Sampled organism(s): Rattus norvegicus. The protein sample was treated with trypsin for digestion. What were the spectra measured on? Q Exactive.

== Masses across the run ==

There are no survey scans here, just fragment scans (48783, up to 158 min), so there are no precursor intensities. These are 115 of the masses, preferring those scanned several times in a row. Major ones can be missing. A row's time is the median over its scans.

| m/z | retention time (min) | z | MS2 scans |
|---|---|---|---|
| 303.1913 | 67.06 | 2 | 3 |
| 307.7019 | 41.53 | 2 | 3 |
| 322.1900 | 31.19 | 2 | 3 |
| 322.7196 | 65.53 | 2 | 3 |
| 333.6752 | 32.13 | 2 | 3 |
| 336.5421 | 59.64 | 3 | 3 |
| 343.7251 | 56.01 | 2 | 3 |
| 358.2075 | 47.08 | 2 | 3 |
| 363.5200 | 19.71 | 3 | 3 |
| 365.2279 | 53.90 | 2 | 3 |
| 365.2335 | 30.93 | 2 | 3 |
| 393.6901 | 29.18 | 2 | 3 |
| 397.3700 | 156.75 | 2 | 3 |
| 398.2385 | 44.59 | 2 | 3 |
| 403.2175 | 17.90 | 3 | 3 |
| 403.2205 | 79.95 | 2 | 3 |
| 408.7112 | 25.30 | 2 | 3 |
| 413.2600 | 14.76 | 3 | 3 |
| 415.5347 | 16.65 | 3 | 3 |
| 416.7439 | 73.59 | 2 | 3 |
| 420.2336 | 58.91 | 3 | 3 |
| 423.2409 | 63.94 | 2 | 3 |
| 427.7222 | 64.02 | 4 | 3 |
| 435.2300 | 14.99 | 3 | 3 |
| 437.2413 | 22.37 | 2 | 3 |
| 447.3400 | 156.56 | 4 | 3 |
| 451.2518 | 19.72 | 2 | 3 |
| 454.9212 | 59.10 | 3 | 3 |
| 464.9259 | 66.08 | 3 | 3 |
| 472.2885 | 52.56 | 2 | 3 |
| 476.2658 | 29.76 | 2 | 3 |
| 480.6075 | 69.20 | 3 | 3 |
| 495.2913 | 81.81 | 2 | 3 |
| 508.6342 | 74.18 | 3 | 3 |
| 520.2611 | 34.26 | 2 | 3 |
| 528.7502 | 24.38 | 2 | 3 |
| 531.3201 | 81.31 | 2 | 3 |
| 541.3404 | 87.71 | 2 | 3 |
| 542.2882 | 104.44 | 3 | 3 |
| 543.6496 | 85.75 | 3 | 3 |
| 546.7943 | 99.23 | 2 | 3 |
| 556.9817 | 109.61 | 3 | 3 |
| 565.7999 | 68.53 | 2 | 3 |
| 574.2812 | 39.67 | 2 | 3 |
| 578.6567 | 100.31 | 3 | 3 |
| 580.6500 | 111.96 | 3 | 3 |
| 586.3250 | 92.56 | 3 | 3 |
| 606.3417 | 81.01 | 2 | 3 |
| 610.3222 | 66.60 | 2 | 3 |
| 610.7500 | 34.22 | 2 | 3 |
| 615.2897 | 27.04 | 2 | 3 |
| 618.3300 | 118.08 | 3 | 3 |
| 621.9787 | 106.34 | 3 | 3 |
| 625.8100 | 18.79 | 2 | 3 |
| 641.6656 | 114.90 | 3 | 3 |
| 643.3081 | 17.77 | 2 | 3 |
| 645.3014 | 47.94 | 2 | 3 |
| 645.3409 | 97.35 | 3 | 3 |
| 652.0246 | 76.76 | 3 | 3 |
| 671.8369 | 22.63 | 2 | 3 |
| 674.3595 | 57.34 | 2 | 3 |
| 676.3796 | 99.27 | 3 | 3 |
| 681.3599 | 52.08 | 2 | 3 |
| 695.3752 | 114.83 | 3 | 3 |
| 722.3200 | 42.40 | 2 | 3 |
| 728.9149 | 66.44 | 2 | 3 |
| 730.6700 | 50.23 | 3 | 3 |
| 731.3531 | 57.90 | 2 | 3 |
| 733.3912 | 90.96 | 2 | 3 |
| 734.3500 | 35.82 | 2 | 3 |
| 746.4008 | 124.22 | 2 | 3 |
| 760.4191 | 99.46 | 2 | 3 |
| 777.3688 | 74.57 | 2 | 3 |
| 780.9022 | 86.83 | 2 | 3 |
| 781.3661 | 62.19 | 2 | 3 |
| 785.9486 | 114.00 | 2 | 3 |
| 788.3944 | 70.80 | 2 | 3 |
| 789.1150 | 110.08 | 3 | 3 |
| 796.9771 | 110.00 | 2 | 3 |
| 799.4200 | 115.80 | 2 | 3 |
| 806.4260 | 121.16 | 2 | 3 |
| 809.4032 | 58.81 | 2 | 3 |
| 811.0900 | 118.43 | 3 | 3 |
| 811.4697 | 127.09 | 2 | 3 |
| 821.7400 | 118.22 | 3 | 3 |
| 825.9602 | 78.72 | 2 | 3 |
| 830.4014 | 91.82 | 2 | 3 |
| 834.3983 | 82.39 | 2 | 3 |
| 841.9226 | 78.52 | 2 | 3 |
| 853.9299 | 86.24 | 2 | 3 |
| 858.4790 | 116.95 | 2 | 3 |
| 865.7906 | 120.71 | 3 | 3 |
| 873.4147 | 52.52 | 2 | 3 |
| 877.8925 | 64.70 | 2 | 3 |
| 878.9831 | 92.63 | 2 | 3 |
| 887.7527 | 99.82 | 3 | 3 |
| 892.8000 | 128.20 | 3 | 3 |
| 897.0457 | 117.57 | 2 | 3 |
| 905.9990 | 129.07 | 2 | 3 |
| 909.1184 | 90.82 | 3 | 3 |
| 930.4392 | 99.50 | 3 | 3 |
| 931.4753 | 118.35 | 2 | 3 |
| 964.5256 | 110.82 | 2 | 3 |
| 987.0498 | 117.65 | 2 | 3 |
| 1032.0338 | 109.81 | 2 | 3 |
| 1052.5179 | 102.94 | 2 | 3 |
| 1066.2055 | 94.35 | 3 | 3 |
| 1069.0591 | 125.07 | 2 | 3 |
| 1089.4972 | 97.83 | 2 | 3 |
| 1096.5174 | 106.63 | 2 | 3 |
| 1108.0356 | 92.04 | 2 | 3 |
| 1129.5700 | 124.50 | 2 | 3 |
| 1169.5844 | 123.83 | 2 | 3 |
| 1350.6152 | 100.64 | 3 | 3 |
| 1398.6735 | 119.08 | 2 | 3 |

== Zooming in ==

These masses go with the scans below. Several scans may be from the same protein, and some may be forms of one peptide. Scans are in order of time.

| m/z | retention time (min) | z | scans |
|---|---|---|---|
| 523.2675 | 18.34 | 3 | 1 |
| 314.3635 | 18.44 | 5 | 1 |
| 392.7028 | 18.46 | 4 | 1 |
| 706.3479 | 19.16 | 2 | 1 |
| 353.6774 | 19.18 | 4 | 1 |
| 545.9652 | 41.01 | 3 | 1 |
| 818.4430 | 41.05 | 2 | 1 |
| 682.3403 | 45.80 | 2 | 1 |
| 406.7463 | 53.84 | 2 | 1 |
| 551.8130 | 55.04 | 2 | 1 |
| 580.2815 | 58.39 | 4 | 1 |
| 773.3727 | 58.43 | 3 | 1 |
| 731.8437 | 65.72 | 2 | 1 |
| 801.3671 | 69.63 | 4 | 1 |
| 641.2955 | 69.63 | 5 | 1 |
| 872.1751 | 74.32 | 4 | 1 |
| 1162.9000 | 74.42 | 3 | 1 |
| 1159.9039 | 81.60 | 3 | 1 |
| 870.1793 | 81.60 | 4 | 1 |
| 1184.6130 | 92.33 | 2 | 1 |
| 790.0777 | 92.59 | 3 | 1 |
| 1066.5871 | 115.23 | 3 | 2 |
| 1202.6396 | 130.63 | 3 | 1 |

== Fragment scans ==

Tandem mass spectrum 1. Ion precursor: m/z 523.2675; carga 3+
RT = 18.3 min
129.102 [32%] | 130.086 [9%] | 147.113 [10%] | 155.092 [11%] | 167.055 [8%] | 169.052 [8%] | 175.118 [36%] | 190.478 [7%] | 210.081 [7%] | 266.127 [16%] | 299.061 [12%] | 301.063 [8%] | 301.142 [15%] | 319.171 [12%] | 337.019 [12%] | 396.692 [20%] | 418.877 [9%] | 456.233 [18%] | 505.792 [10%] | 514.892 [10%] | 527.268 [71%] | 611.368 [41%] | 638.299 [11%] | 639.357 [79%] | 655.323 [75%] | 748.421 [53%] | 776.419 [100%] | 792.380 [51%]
Ion assignments: 175.118 (y1), 319.171 (y3), 396.692 (y7^2), 456.233 (y4), 527.268 (y5), 638.299 (y6-17), 639.357 (b7), 655.323 (y6), 748.421 (a8), 776.419 (b8), 792.380 (y7)
Sequence: RGGSLPAHHQAHGSR
P(correct): 0.99

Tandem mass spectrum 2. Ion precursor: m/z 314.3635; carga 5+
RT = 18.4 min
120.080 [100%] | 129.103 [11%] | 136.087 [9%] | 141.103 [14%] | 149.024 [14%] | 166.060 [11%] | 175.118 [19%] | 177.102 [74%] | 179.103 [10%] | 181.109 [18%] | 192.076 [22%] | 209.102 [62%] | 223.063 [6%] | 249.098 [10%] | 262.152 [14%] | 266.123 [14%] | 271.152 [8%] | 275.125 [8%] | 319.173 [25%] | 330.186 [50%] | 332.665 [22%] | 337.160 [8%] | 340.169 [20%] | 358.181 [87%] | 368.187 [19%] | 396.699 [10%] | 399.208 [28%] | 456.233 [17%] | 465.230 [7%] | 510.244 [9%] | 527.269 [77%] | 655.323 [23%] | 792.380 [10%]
The same neutral mass as scan 1, in a different charge state and at about the same time. Shared peaks include that scan's y1, y3, y4, y5, y6, y7 and y7^2.
Ion assignments: 175.118 (y1), 262.152 (y2), 266.123 (int(AHG)), 271.152 (b3), 319.173 (y3), 330.186 (a4), 337.160 (int(HQA)), 340.169 (b4-18), 358.181 (b4), 396.699 (y7^2), 456.233 (y4), 465.230 (y8^2), 510.244 (y5-17), 527.269 (y5), 655.323 (y6), 792.380 (y7)
Sequence: RGGSLPAHHQAHGSR
P(correct): 0.99

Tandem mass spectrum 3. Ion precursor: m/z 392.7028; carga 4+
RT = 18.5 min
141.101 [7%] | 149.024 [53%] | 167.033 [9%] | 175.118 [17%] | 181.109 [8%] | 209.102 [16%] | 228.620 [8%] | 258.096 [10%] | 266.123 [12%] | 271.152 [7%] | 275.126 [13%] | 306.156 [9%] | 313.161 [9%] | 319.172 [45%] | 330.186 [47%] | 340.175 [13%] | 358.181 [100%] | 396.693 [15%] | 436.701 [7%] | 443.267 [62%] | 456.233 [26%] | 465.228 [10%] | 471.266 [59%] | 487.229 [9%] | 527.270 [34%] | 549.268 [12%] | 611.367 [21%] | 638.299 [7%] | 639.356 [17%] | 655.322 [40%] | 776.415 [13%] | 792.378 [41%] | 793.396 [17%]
Same neutral mass as scan 2, at another charge and at about the same time. The peaks in common include scan 2's y1, y3, y4, y5, y6, y7, y7^2 and y8^2.
Ion assignments: 175.118 (y1), 181.109 (int(AH-28)), 209.102 (int(AH)), 228.620 (y4^2), 266.123 (int(HQ)), 271.152 (b3), 275.126 (int(HH)), 306.156 (int(PAH)), 319.172 (y3), 330.186 (a4), 340.175 (b4-18), 358.181 (b4), 396.693 (y7^2), 456.233 (y4), 465.228 (y8^2), 471.266 (b5), 527.270 (y5), 549.268 (y10^2), 638.299 (y6-17), 639.356 (b7), 655.322 (y6), 776.415 (b8), 792.378 (y7)
Sequence: RGGSLPAHHQAHGSR
P(correct): 0.99

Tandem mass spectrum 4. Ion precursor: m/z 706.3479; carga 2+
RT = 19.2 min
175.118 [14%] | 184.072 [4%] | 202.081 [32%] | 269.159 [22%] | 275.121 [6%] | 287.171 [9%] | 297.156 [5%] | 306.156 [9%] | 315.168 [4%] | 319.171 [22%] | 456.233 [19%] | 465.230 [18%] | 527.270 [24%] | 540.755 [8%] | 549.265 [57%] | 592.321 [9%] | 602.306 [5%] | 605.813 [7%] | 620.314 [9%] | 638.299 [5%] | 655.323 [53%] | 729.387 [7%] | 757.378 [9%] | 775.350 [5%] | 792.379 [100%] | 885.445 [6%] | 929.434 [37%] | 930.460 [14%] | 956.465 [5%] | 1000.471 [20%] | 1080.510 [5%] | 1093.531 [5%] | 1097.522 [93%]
Against scan 1, the neutral mass is about 156.10 Da lighter. The peaks in common include scan 1's y1, y3, y4, y5, y6 and y7. Moved by the same mass: scan 1's b8 to 620.314 (b7 here).
Ion assignments: 175.118 (y1), 184.072 (b3-18), 202.081 (b3), 275.121 (int(HH)), 287.171 (a4), 297.156 (b4-18), 306.156 (int(PAH)), 315.168 (b4), 319.171 (y3), 456.233 (y4), 465.230 (y8^2), 527.270 (y5), 540.755 (y10-17^2), 549.265 (y10^2), 592.321 (a7), 602.306 (b7-18), 605.813 (y11^2), 620.314 (b7), 638.299 (y6-17), 655.323 (y6), 757.378 (b8), 775.350 (y7-17), 792.379 (y7), 885.445 (b9), 929.434 (y8), 956.465 (b10), 1000.471 (y9), 1080.510 (y10-17), 1093.531 (b11), 1097.522 (y10)
Sequence: GGSLPAHHQAHGSR
P(correct): 0.99

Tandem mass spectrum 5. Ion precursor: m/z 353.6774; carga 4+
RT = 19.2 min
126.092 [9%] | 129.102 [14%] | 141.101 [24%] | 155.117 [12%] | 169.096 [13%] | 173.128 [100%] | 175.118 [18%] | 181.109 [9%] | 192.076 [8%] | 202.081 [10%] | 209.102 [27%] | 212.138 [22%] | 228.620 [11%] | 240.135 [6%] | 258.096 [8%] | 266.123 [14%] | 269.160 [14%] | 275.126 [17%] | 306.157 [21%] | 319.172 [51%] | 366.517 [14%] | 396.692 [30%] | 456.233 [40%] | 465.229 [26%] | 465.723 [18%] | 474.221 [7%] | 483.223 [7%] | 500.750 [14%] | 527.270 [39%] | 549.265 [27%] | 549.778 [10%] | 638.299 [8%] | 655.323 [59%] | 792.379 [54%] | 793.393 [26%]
Same neutral mass as scan 4, at another charge and at about the same time. Recurring here: scan 4's y1, y3, y4, y5, y6, y7, y8^2 and y10^2.
Ion assignments: 141.101 (int(PA-28)), 169.096 (int(PA)), 175.118 (y1), 181.109 (int(AH-28)), 202.081 (b3), 209.102 (int(AH)), 228.620 (y4^2), 266.123 (int(HQ)), 275.126 (int(HH)), 306.157 (int(PAH)), 319.172 (y3), 366.517 (y10^3), 396.692 (y7^2), 456.233 (y4), 465.229 (y8^2), 474.221 (int(AHHQ)), 500.750 (y9^2), 527.270 (y5), 549.265 (y10^2), 638.299 (y6-17), 655.323 (y6), 792.379 (y7)
Sequence: GGSLPAHHQAHGSR
P(correct): 0.99

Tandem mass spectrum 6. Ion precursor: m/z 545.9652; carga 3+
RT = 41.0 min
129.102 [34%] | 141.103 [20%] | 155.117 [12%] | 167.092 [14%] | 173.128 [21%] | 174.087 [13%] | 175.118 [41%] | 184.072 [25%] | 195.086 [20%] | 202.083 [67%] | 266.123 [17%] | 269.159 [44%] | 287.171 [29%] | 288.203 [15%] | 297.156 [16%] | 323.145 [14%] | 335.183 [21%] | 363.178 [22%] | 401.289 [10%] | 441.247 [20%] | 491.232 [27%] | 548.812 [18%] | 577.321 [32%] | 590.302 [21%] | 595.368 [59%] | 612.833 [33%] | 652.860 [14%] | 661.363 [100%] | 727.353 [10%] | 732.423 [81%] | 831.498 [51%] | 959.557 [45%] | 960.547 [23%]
Ion assignments: 167.092 (int(GH-28)), 174.087 (a3), 175.118 (y1), 184.072 (b3-18), 195.086 (int(GH)), 202.083 (b3), 266.123 (int(HQ)), 288.203 (y2), 297.156 (b4-18), 323.145 (int(GHQ)), 363.178 (int(PAGH)), 401.289 (y3), 548.812 (y9^2), 577.321 (y10^2), 590.302 (int(PAGHQV)), 595.368 (y5), 612.833 (y11^2), 652.860 (y12-17^2), 661.363 (y12^2), 732.423 (y6), 831.498 (y7), 959.557 (y8)
Sequence: GGSLPAGHQVHGHILR
P(correct): 0.99

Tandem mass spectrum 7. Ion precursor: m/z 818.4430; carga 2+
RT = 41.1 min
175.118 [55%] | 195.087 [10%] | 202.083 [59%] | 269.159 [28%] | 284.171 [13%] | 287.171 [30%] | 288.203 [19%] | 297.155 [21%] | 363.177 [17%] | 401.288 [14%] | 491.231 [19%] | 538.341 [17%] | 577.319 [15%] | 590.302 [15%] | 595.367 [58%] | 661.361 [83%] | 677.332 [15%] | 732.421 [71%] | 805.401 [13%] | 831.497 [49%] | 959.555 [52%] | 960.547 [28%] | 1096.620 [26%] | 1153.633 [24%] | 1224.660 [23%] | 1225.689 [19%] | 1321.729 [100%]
The same neutral mass as scan 6, at another charge and at about the same time. Shared peaks include that scan's y2, y3, y5, y6, y7, y8, y10^2 and y12^2.
Ion assignments: 175.118 (y1), 195.087 (int(GH)), 202.083 (b3), 288.203 (y2), 297.155 (b4-18), 363.177 (int(PAGH)), 401.288 (y3), 538.341 (y4), 577.319 (y10^2), 590.302 (int(PAGHQV)), 595.367 (y5), 661.361 (y12^2), 677.332 (b8), 732.421 (y6), 805.401 (b9), 831.497 (y7), 959.555 (y8), 1096.620 (y9), 1153.633 (y10), 1224.660 (y11), 1321.729 (y12)
Sequence: GGSLPAGHQVHGHILR
P(correct): 0.99

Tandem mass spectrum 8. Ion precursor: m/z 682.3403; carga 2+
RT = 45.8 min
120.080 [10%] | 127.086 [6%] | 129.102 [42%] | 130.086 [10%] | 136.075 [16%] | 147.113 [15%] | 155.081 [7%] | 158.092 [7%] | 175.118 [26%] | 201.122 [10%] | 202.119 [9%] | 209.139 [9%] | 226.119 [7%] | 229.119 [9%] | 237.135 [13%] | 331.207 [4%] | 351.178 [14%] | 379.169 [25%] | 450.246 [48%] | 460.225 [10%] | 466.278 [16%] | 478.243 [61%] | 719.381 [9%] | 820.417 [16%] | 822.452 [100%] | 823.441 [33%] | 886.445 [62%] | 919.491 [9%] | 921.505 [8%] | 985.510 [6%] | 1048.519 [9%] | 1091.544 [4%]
Ion assignments: 127.086 (a2), 155.081 (b2), 158.092 (y1-17), 175.118 (y1), 351.178 (a4), 379.169 (b4), 450.246 (a5), 460.225 (b5-18), 478.243 (b5), 886.445 (y8), 985.510 (y9)
Sequence: GPSHVPSVSPPM[Oxidation]R
P(correct): 0.90

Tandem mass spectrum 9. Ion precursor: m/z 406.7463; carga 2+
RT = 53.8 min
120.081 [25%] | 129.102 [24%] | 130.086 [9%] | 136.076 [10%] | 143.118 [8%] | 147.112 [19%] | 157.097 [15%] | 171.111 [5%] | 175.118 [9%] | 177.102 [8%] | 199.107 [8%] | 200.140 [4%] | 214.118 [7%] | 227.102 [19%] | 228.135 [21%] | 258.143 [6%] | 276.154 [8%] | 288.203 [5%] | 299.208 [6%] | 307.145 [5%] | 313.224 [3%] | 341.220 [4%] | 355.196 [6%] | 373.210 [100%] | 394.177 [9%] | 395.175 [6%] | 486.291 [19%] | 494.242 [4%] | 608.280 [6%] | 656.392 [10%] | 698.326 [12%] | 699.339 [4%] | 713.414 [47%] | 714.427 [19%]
Ion assignments: 129.102 (a2), 130.086 (y1-17), 143.118 (int(GI-28)), 147.112 (y1), 157.097 (b2), 171.111 (int(GI)), 199.107 (int(PE-28)), 214.118 (b3), 227.102 (int(PE)), 228.135 (int(GGI)), 258.143 (y2-18), 276.154 (y2), 341.220 (int(GGIL)), 355.196 (y3-18), 373.210 (y3), 486.291 (y4), 656.392 (y6), 713.414 (y7)
Sequence: VGGILPEK
P(correct): 0.99

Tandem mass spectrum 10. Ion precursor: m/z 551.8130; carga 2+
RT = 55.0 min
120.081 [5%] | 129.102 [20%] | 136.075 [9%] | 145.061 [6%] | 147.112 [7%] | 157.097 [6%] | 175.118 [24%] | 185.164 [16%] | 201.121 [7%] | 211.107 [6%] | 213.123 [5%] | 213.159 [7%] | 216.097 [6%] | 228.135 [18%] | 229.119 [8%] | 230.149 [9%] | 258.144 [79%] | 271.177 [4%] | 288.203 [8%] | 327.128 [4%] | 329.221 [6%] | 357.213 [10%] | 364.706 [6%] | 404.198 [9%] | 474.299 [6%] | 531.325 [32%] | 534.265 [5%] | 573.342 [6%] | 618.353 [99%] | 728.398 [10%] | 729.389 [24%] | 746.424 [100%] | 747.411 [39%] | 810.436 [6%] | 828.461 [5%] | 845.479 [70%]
Ion assignments: 145.061 (b2), 175.118 (y1), 185.164 (int(IV-28)), 213.159 (int(IV)), 216.097 (int(QS)), 228.135 (int(VQ)), 230.149 (a3), 258.144 (b3), 271.177 (y2-17), 288.203 (y2), 357.213 (b4), 364.706 (y7-18^2), 474.299 (y4), 531.325 (y5), 618.353 (y6), 728.398 (y7-18), 729.389 (y7-17), 746.424 (y7), 828.461 (y8-17), 845.479 (y8)
Sequence: SGIVQSGSVIR
P(correct): 0.99

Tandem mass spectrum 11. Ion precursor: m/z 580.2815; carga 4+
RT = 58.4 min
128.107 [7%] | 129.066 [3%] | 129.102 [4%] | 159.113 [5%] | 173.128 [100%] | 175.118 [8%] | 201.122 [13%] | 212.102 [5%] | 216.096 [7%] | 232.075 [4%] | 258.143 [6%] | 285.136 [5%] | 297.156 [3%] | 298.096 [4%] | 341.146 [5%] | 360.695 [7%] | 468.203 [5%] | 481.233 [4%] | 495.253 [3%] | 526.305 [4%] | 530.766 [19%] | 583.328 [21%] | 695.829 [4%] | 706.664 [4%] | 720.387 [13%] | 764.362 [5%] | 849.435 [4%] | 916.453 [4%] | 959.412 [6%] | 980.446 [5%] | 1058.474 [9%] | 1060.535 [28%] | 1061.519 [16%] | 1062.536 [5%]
Ion assignments: 129.066 (int(GA)), 173.128 (a2), 175.118 (y1), 201.122 (b2), 212.102 (int(PN)), 216.096 (int(GAS)), 232.075 (int(C[Carbamidomethyl]A)), 258.143 (b3), 298.096 (int(HC[Carbamidomethyl])), 341.146 (int(PNE)), 360.695 (y6^2), 468.203 (int(HC[Carbamidomethyl]AV)), 526.305 (y4), 530.766 (y9^2), 583.328 (y5), 695.829 (y12^2), 706.664 (y19^3), 720.387 (y6), 764.362 (y13^2), 849.435 (y7), 1060.535 (y9)
Sequence: SIGASVEFHC[Carbamidomethyl]AVPNEHGTHLR
P(correct): 0.99

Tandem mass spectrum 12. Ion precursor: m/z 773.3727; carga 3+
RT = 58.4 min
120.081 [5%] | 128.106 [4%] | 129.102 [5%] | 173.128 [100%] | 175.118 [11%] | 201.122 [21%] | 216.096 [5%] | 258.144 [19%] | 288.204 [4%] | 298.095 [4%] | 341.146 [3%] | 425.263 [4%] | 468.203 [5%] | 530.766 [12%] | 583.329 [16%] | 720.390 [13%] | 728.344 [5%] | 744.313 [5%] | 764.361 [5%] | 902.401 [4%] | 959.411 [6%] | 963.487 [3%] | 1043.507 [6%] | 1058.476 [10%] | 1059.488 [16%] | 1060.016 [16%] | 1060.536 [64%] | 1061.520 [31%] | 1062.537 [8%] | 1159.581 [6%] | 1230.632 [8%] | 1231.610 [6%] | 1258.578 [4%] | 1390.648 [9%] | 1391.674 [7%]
Same neutral mass as scan 11, in a different charge state and at about the same time. Shared peaks include scan 11's b2, b3, y1, y5, y6, y9, y9^2 and y13^2.
Ion assignments: 120.081 (imm. F), 173.128 (a2), 175.118 (y1), 201.122 (b2), 216.096 (int(GAS)), 258.144 (b3), 288.204 (y2), 298.095 (int(HC[Carbamidomethyl])), 341.146 (int(PNE)), 425.263 (y3), 468.203 (int(HC[Carbamidomethyl]AV)), 530.766 (y9^2), 583.329 (y5), 720.390 (y6), 764.361 (y13^2), 963.487 (y8), 1043.507 (y9-17), 1059.488 (y19^2), 1060.536 (y9), 1159.581 (y10), 1230.632 (y11), 1258.578 (b12), 1390.648 (y12)
Sequence: SIGASVEFHC[Carbamidomethyl]AVPNEHGTHLR
P(correct): 0.99

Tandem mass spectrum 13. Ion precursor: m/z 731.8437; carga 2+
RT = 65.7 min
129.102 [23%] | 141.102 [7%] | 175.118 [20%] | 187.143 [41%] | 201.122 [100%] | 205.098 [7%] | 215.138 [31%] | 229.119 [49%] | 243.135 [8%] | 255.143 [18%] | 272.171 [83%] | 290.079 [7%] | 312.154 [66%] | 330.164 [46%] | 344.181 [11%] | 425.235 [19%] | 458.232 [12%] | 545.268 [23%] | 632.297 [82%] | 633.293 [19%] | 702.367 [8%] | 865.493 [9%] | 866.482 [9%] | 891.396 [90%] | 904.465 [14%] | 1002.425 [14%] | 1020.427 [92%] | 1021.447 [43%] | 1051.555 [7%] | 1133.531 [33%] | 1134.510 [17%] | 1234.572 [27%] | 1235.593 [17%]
Ion assignments: 175.118 (y1), 187.143 (int(IT-28)), 201.122 (a2), 215.138 (int(IT)), 229.119 (b2), 243.135 (int(LE)), 255.143 (y2-17), 272.171 (y2), 290.079 (int(EC[Carbamidomethyl])), 312.154 (b3-18), 330.164 (b3), 344.181 (int(TLE)), 425.235 (b4-18), 458.232 (y4), 545.268 (y5), 632.297 (y6), 891.396 (y8), 1002.425 (y9-18), 1020.427 (y9), 1133.531 (y10), 1234.572 (y11)
Sequence: DITLEC[Carbamidomethyl]VSSGEPR
P(correct): 0.99

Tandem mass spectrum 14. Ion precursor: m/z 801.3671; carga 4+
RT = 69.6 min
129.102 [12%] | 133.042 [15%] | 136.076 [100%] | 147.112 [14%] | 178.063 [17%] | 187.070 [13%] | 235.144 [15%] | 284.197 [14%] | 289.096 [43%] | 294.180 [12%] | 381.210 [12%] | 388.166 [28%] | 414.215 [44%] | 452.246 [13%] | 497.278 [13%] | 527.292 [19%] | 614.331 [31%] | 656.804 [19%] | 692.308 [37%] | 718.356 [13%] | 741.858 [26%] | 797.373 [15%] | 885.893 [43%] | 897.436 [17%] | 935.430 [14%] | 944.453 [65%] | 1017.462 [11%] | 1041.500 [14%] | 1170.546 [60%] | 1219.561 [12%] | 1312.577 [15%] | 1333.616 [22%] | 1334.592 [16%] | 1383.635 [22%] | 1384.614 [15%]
Ion assignments: 129.102 (y1-18), 133.042 (imm. C(cam)), 136.076 (imm. Y), 147.112 (y1), 187.070 (int(AD)), 289.096 (int(C[Carbamidomethyl]Q)), 294.180 (y2), 381.210 (y3), 388.166 (int(VC[Carbamidomethyl]Q)), 414.215 (b3), 452.246 (y4), 527.292 (b4), 614.331 (b5), 656.804 (y12^2), 692.308 (y13^2), 718.356 (y6), 741.858 (y14^2), 797.373 (y15-17^2), 885.893 (y16^2), 897.436 (b8), 935.430 (y17^2), 944.453 (y8), 1041.500 (b10), 1170.546 (b11), 1312.577 (y12), 1333.616 (b12), 1383.635 (y13)
Sequence: LYHISPADSGEYVC[Carbamidomethyl]QVAGSSHPEHEASFK
P(correct): 0.99

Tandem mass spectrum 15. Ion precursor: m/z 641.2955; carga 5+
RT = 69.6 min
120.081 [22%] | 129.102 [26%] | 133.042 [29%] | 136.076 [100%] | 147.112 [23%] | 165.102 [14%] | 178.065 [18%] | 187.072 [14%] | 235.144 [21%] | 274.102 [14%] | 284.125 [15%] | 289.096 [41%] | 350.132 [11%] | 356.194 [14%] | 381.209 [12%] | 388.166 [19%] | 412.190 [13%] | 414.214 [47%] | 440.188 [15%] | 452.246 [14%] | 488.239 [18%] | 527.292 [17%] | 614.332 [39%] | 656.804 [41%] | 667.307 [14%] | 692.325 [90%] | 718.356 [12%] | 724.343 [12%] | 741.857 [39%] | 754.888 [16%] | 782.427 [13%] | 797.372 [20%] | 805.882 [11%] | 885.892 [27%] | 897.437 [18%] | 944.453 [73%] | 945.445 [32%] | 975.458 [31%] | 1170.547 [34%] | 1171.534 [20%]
The same neutral mass as scan 14, in a different charge state and at about the same time. Shared peaks include that scan's y3, y4, y6, y8, y12^2, y13^2, y14^2 and y16^2.
Ion assignments: 120.081 (imm. F), 129.102 (y1-18), 133.042 (imm. C(cam)), 136.076 (imm. Y), 147.112 (y1), 187.072 (int(AD)), 274.102 (int(ADS)), 284.125 (int(PAD)), 289.096 (int(C[Carbamidomethyl]Q)), 350.132 (int(GEY)), 356.194 (b6^2), 381.209 (y3), 388.166 (int(VC[Carbamidomethyl]Q)), 414.214 (b3), 452.246 (y4), 527.292 (b4), 614.332 (b5), 656.804 (y12^2), 667.307 (b12^2), 692.325 (y13^2), 718.356 (y6), 741.857 (y14^2), 782.427 (b7), 797.372 (y15-17^2), 805.882 (y15^2), 885.892 (y16^2), 897.437 (b8), 944.453 (y8), 1170.547 (b11)
Sequence: LYHISPADSGEYVC[Carbamidomethyl]QVAGSSHPEHEASFK
P(correct): 0.99

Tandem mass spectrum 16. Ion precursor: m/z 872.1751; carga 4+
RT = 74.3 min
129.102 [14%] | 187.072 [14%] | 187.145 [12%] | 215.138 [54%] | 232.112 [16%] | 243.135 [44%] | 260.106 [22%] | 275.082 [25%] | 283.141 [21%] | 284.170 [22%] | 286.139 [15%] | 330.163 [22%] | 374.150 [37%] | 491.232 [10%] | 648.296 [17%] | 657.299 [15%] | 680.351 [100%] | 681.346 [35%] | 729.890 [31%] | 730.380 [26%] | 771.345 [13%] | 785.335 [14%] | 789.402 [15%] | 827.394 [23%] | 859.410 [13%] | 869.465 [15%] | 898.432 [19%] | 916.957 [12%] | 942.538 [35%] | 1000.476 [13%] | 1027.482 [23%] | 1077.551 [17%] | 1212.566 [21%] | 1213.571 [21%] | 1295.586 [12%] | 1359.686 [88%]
Ion assignments: 129.102 (y1-18), 187.072 (int(EG)), 215.138 (a2), 232.112 (int(C[Carbamidomethyl]V-28)), 243.135 (b2), 260.106 (int(C[Carbamidomethyl]V)), 275.082 (int(NC[Carbamidomethyl])), 283.141 (int(PGQ)), 284.170 (y2), 330.163 (b3), 374.150 (int(NC[Carbamidomethyl]V)), 648.296 (b13-18^2), 657.299 (b13^2), 680.351 (y12^2), 729.890 (y13^2), 771.345 (b15^2), 827.394 (b8), 869.465 (y7), 898.432 (b9), 1027.482 (b10), 1077.551 (y9), 1212.566 (b12), 1213.571 (b12 iso1), 1295.586 (b13-18), 1359.686 (y12)
Sequence: IESSSSHVAEGQTLDLNC[Carbamidomethyl]VVPGQAHAQVTWHK
P(correct): 0.90

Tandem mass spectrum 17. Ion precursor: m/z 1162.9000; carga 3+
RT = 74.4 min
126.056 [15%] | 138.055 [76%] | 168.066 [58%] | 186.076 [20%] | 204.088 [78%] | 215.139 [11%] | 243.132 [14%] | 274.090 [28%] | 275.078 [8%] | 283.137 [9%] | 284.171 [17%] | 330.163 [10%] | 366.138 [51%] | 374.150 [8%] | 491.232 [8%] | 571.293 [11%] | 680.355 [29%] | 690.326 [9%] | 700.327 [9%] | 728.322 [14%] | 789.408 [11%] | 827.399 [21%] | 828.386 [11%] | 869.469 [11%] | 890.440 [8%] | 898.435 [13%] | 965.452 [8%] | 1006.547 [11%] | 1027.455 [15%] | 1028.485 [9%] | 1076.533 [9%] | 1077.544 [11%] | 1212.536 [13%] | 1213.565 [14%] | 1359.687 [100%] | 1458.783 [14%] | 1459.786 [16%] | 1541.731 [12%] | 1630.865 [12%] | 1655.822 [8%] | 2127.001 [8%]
Ion assignments: 215.139 (a2), 243.132 (b2), 283.137 (int(PGQ)), 284.171 (y2), 330.163 (b3), 374.150 (int(NC[Carbamidomethyl]V)), 491.232 (int(PGQAH)), 571.293 (y4), 680.355 (y12^2), 700.327 (a7), 728.322 (b7), 827.399 (b8), 869.469 (y7), 898.435 (b9), 1027.455 (b10), 1077.544 (y9), 1212.536 (b12), 1359.687 (y12), 1458.783 (y13), 1459.786 (y13 iso1), 1541.731 (b15), 2127.001 (b20)
Sequence: IESSSSHVAEGQTLDLNC[Carbamidomethyl]VVPGQAHAQVTWHK selected as M+1
P(correct): 0.85

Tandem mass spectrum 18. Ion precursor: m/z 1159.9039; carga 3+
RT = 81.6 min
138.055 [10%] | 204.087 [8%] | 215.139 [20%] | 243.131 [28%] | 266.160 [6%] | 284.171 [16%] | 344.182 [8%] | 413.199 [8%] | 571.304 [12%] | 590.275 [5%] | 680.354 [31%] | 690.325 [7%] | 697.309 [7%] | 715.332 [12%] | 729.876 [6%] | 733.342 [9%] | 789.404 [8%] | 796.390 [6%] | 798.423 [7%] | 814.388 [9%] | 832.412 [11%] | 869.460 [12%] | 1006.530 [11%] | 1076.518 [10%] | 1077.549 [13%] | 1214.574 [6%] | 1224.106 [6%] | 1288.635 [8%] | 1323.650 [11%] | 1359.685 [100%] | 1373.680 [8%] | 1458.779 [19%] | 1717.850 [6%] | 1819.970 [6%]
Ion assignments: 215.139 (a2), 243.131 (b2), 266.160 (y2-18), 284.171 (y2), 344.182 (b3), 413.199 (b4-18), 571.304 (y4), 680.354 (y12^2), 715.332 (b7-18), 729.876 (y13^2), 733.342 (b7), 798.423 (y6), 814.388 (b8-18), 832.412 (b8), 869.460 (y7), 1006.530 (y8), 1077.549 (y9), 1323.650 (y24^2), 1359.685 (y12), 1458.779 (y13), 1717.850 (y15)
Sequence: IETSSSQVAEGQTLDLTC[Carbamidomethyl]VVPGQAHAQVTWHK
P(correct): 0.90

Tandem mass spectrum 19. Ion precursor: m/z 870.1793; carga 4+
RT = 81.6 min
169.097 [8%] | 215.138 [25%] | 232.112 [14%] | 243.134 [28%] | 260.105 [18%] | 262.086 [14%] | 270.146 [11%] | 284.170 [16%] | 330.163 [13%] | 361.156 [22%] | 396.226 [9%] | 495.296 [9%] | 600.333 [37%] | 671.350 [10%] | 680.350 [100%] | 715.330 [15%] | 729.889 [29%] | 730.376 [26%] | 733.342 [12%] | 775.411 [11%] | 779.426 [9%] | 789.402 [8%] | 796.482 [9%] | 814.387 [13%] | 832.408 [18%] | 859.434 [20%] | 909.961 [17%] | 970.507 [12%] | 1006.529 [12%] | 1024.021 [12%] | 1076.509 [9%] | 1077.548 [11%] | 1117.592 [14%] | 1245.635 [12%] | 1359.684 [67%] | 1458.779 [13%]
Same neutral mass as scan 18, at another charge and at about the same time. Recurring here: that scan's b8, y2, y8, y9, y12, y12^2, y13 and y13^2.
Ion assignments: 215.138 (a2), 232.112 (int(C[Carbamidomethyl]V-28)), 243.134 (b2), 260.105 (int(C[Carbamidomethyl]V)), 262.086 (int(TC[Carbamidomethyl])), 284.170 (y2), 361.156 (int(TC[Carbamidomethyl]V)), 671.350 (y12-18^2), 680.350 (y12^2), 715.330 (b7-18), 729.889 (y13^2), 733.342 (b7), 779.426 (y14^2), 814.387 (b8-18), 832.408 (b8), 859.434 (y15^2), 909.961 (y16^2), 1006.529 (y8), 1024.021 (y18^2), 1077.548 (y9), 1245.635 (y11-17), 1359.684 (y12), 1458.779 (y13)
Sequence: IETSSSQVAEGQTLDLTC[Carbamidomethyl]VVPGQAHAQVTWHK
P(correct): 0.90

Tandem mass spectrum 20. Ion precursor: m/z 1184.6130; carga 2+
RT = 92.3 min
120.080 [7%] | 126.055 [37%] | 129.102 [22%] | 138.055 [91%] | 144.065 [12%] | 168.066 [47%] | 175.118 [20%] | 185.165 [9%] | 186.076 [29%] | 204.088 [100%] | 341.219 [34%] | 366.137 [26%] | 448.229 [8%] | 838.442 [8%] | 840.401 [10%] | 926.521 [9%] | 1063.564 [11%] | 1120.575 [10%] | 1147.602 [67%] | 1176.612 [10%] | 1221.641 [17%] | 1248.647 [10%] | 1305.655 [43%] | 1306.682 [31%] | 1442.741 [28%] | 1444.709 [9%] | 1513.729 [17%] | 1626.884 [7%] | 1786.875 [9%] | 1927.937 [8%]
Ion assignments: 175.118 (y1), 185.165 (a2), 341.219 (b3), 448.229 (y3), 838.442 (b7-17), 840.401 (y6), 926.521 (b8), 1063.564 (b9), 1120.575 (b10), 1147.602 (y9), 1221.641 (b11), 1248.647 (y10), 1305.655 (y11), 1442.741 (y12), 1513.729 (y13), 1786.875 (y15)
Sequence: LVQLQC[Carbamidomethyl]LAHGTPPLTYQWSR
P(correct): 0.99

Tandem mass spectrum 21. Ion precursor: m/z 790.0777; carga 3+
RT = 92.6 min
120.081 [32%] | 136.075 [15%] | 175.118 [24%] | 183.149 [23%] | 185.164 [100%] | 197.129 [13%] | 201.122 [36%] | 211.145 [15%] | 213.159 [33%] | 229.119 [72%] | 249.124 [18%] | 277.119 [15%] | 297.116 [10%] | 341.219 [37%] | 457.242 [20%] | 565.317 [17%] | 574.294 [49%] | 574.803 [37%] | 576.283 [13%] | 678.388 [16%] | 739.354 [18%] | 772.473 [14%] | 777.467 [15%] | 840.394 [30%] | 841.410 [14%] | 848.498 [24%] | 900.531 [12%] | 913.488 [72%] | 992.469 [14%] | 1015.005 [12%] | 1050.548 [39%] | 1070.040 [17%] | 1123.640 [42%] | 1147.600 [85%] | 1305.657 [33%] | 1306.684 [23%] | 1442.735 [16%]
The same neutral mass as scan 20, at another charge and at about the same time. Recurring here: scan 20's b3, y1, y6, y9, y11 and y12.
Ion assignments: 136.075 (imm. Y), 175.118 (y1), 183.149 (int(PL-28)), 185.164 (a2), 211.145 (int(PL)), 213.159 (b2), 341.219 (b3), 574.294 (y9^2), 576.283 (y4), 739.354 (y5), 840.394 (y6), 1050.548 (y8), 1070.040 (y18-17^2), 1147.600 (y9), 1305.657 (y11), 1442.735 (y12)
Sequence: LVQLQC[Carbamidomethyl]LAHGTPPLTYQWSR
P(correct): 0.99

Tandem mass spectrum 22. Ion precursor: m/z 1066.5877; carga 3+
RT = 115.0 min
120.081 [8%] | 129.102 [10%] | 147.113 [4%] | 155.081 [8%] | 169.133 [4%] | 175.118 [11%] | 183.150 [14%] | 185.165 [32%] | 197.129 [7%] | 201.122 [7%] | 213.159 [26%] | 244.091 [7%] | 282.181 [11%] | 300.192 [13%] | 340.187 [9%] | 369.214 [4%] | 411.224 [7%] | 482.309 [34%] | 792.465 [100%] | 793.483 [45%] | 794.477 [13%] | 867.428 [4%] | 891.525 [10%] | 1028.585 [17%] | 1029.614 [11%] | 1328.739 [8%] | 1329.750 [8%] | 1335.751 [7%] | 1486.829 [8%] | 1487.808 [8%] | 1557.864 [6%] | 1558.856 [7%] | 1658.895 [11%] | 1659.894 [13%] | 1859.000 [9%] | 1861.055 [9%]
Ion assignments: 155.081 (int(GP)), 169.133 (int(VP-28)), 175.118 (y1), 185.165 (a2), 197.129 (int(VP)), 201.122 (int(LS)), 213.159 (b2), 282.181 (b3-18), 300.192 (b3), 340.187 (int(PLE)), 369.214 (b4-18), 411.224 (int(PLEA)), 482.309 (y4), 792.465 (y8), 891.525 (y9), 1028.585 (y10), 1328.739 (y13), 1329.750 (y13 iso1), 1486.829 (y15), 1557.864 (y16), 1558.856 (y16 iso1), 1658.895 (y17), 1659.894 (y17 iso1), 1859.000 (y19)
Sequence: VLSSSGPLEASVLVSITASASNVHVPGGVPPIR
P(correct): 0.90

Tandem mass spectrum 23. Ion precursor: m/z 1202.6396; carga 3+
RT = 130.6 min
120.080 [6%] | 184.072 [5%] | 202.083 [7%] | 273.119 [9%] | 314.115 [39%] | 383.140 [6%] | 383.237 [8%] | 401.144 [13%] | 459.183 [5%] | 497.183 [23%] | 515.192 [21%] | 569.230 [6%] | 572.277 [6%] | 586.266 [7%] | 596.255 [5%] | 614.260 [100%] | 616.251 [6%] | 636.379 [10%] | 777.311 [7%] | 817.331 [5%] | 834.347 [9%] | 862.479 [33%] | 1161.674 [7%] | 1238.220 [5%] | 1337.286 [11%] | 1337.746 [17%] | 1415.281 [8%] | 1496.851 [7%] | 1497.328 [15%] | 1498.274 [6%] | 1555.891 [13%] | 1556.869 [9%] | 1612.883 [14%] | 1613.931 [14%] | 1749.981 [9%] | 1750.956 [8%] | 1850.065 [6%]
Ion assignments: 184.072 (int(SN-18)), 202.083 (int(SN)), 273.119 (int(ASN)), 314.115 (b3), 383.140 (b4-18), 383.237 (y3), 401.144 (b4), 497.183 (b5-18), 515.192 (b5), 586.266 (a6), 596.255 (b6-18), 614.260 (b6), 636.379 (y6), 777.311 (b7), 817.331 (b8-17), 834.347 (b8), 862.479 (y8), 1161.674 (y11), 1415.281 (y28^2), 1496.851 (y29^2), 1555.891 (y15), 1612.883 (y16), 1749.981 (y17)
Sequence: C[Pyro-carbamidomethyl]VASNVYGVAQSVVNLIVHGPPTVSVLPEGPVHVK
P(correct): 0.40

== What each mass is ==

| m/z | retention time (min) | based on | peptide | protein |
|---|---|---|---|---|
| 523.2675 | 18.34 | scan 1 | RGGSLPAHHQAHGSR | Hspg2 |
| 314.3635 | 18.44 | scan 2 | RGGSLPAHHQAHGSR | Hspg2 |
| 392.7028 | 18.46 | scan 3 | RGGSLPAHHQAHGSR | Hspg2 |
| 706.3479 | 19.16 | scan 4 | GGSLPAHHQAHGSR | Hspg2 |
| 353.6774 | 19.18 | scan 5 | GGSLPAHHQAHGSR | Hspg2 |
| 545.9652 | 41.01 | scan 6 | GGSLPAGHQVHGHILR | Hspg2 |
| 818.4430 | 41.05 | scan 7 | GGSLPAGHQVHGHILR | Hspg2 |
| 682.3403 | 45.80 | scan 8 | GPSHVPSVSPPM[Oxidation]R | Hspg2 |
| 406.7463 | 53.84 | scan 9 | VGGILPEK | Hspg2 |
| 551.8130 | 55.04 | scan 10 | SGIVQSGSVIR | Hspg2 |
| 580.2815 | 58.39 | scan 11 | SIGASVEFHC[Carbamidomethyl]AVPNEHGTHLR | Hspg2 |
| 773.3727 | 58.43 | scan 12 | SIGASVEFHC[Carbamidomethyl]AVPNEHGTHLR | Hspg2 |
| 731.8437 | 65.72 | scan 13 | DITLEC[Carbamidomethyl]VSSGEPR | Hspg2 |
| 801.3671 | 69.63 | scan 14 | LYHISPADSGEYVC[Carbamidomethyl]QVAGSSHPEHEASFK | Hspg2 |
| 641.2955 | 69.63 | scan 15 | LYHISPADSGEYVC[Carbamidomethyl]QVAGSSHPEHEASFK | Hspg2 |
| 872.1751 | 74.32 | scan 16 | IESSSSHVAEGQTLDLNC[Carbamidomethyl]VVPGQAHAQVTWHK | Hspg2 |
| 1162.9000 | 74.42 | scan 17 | IESSSSHVAEGQTLDLNC[Carbamidomethyl]VVPGQAHAQVTWHK selected as M+1 | Hspg2 |
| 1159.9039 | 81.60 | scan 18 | IETSSSQVAEGQTLDLTC[Carbamidomethyl]VVPGQAHAQVTWHK | Hspg2 |
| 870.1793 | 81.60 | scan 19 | IETSSSQVAEGQTLDLTC[Carbamidomethyl]VVPGQAHAQVTWHK | Hspg2 |
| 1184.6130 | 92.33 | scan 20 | LVQLQC[Carbamidomethyl]LAHGTPPLTYQWSR | Hspg2 |
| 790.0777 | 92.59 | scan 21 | LVQLQC[Carbamidomethyl]LAHGTPPLTYQWSR | Hspg2 |
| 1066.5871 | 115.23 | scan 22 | VLSSSGPLEASVLVSITASASNVHVPGGVPPIR | Hspg2 |
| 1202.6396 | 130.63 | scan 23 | C[Pyro-carbamidomethyl]VASNVYGVAQSVVNLIVHGPPTVSVLPEGPVHVK (only a guess) | Hspg2, if the peptide is right |

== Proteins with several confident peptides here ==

- Scans 1, 2, 3, 4, 5, 6, 7, 8, 9, 10, 11, 12, 13, 14, 15, 16, 17, 18, 19, 20, 21 and 22: 13 peptides of Basement membrane-specific heparan sulfate proteoglycan core protein (Hspg2, A0A8I6A2S5). These scans cover residues 2637-2649, 2747-2793, 2811-2875, 2877-2892, 2991-3019, 3142-3154, 3327-3354, 3424-3444 and 3543-3553 of its 4402 residues. Scan 23 may belong here too.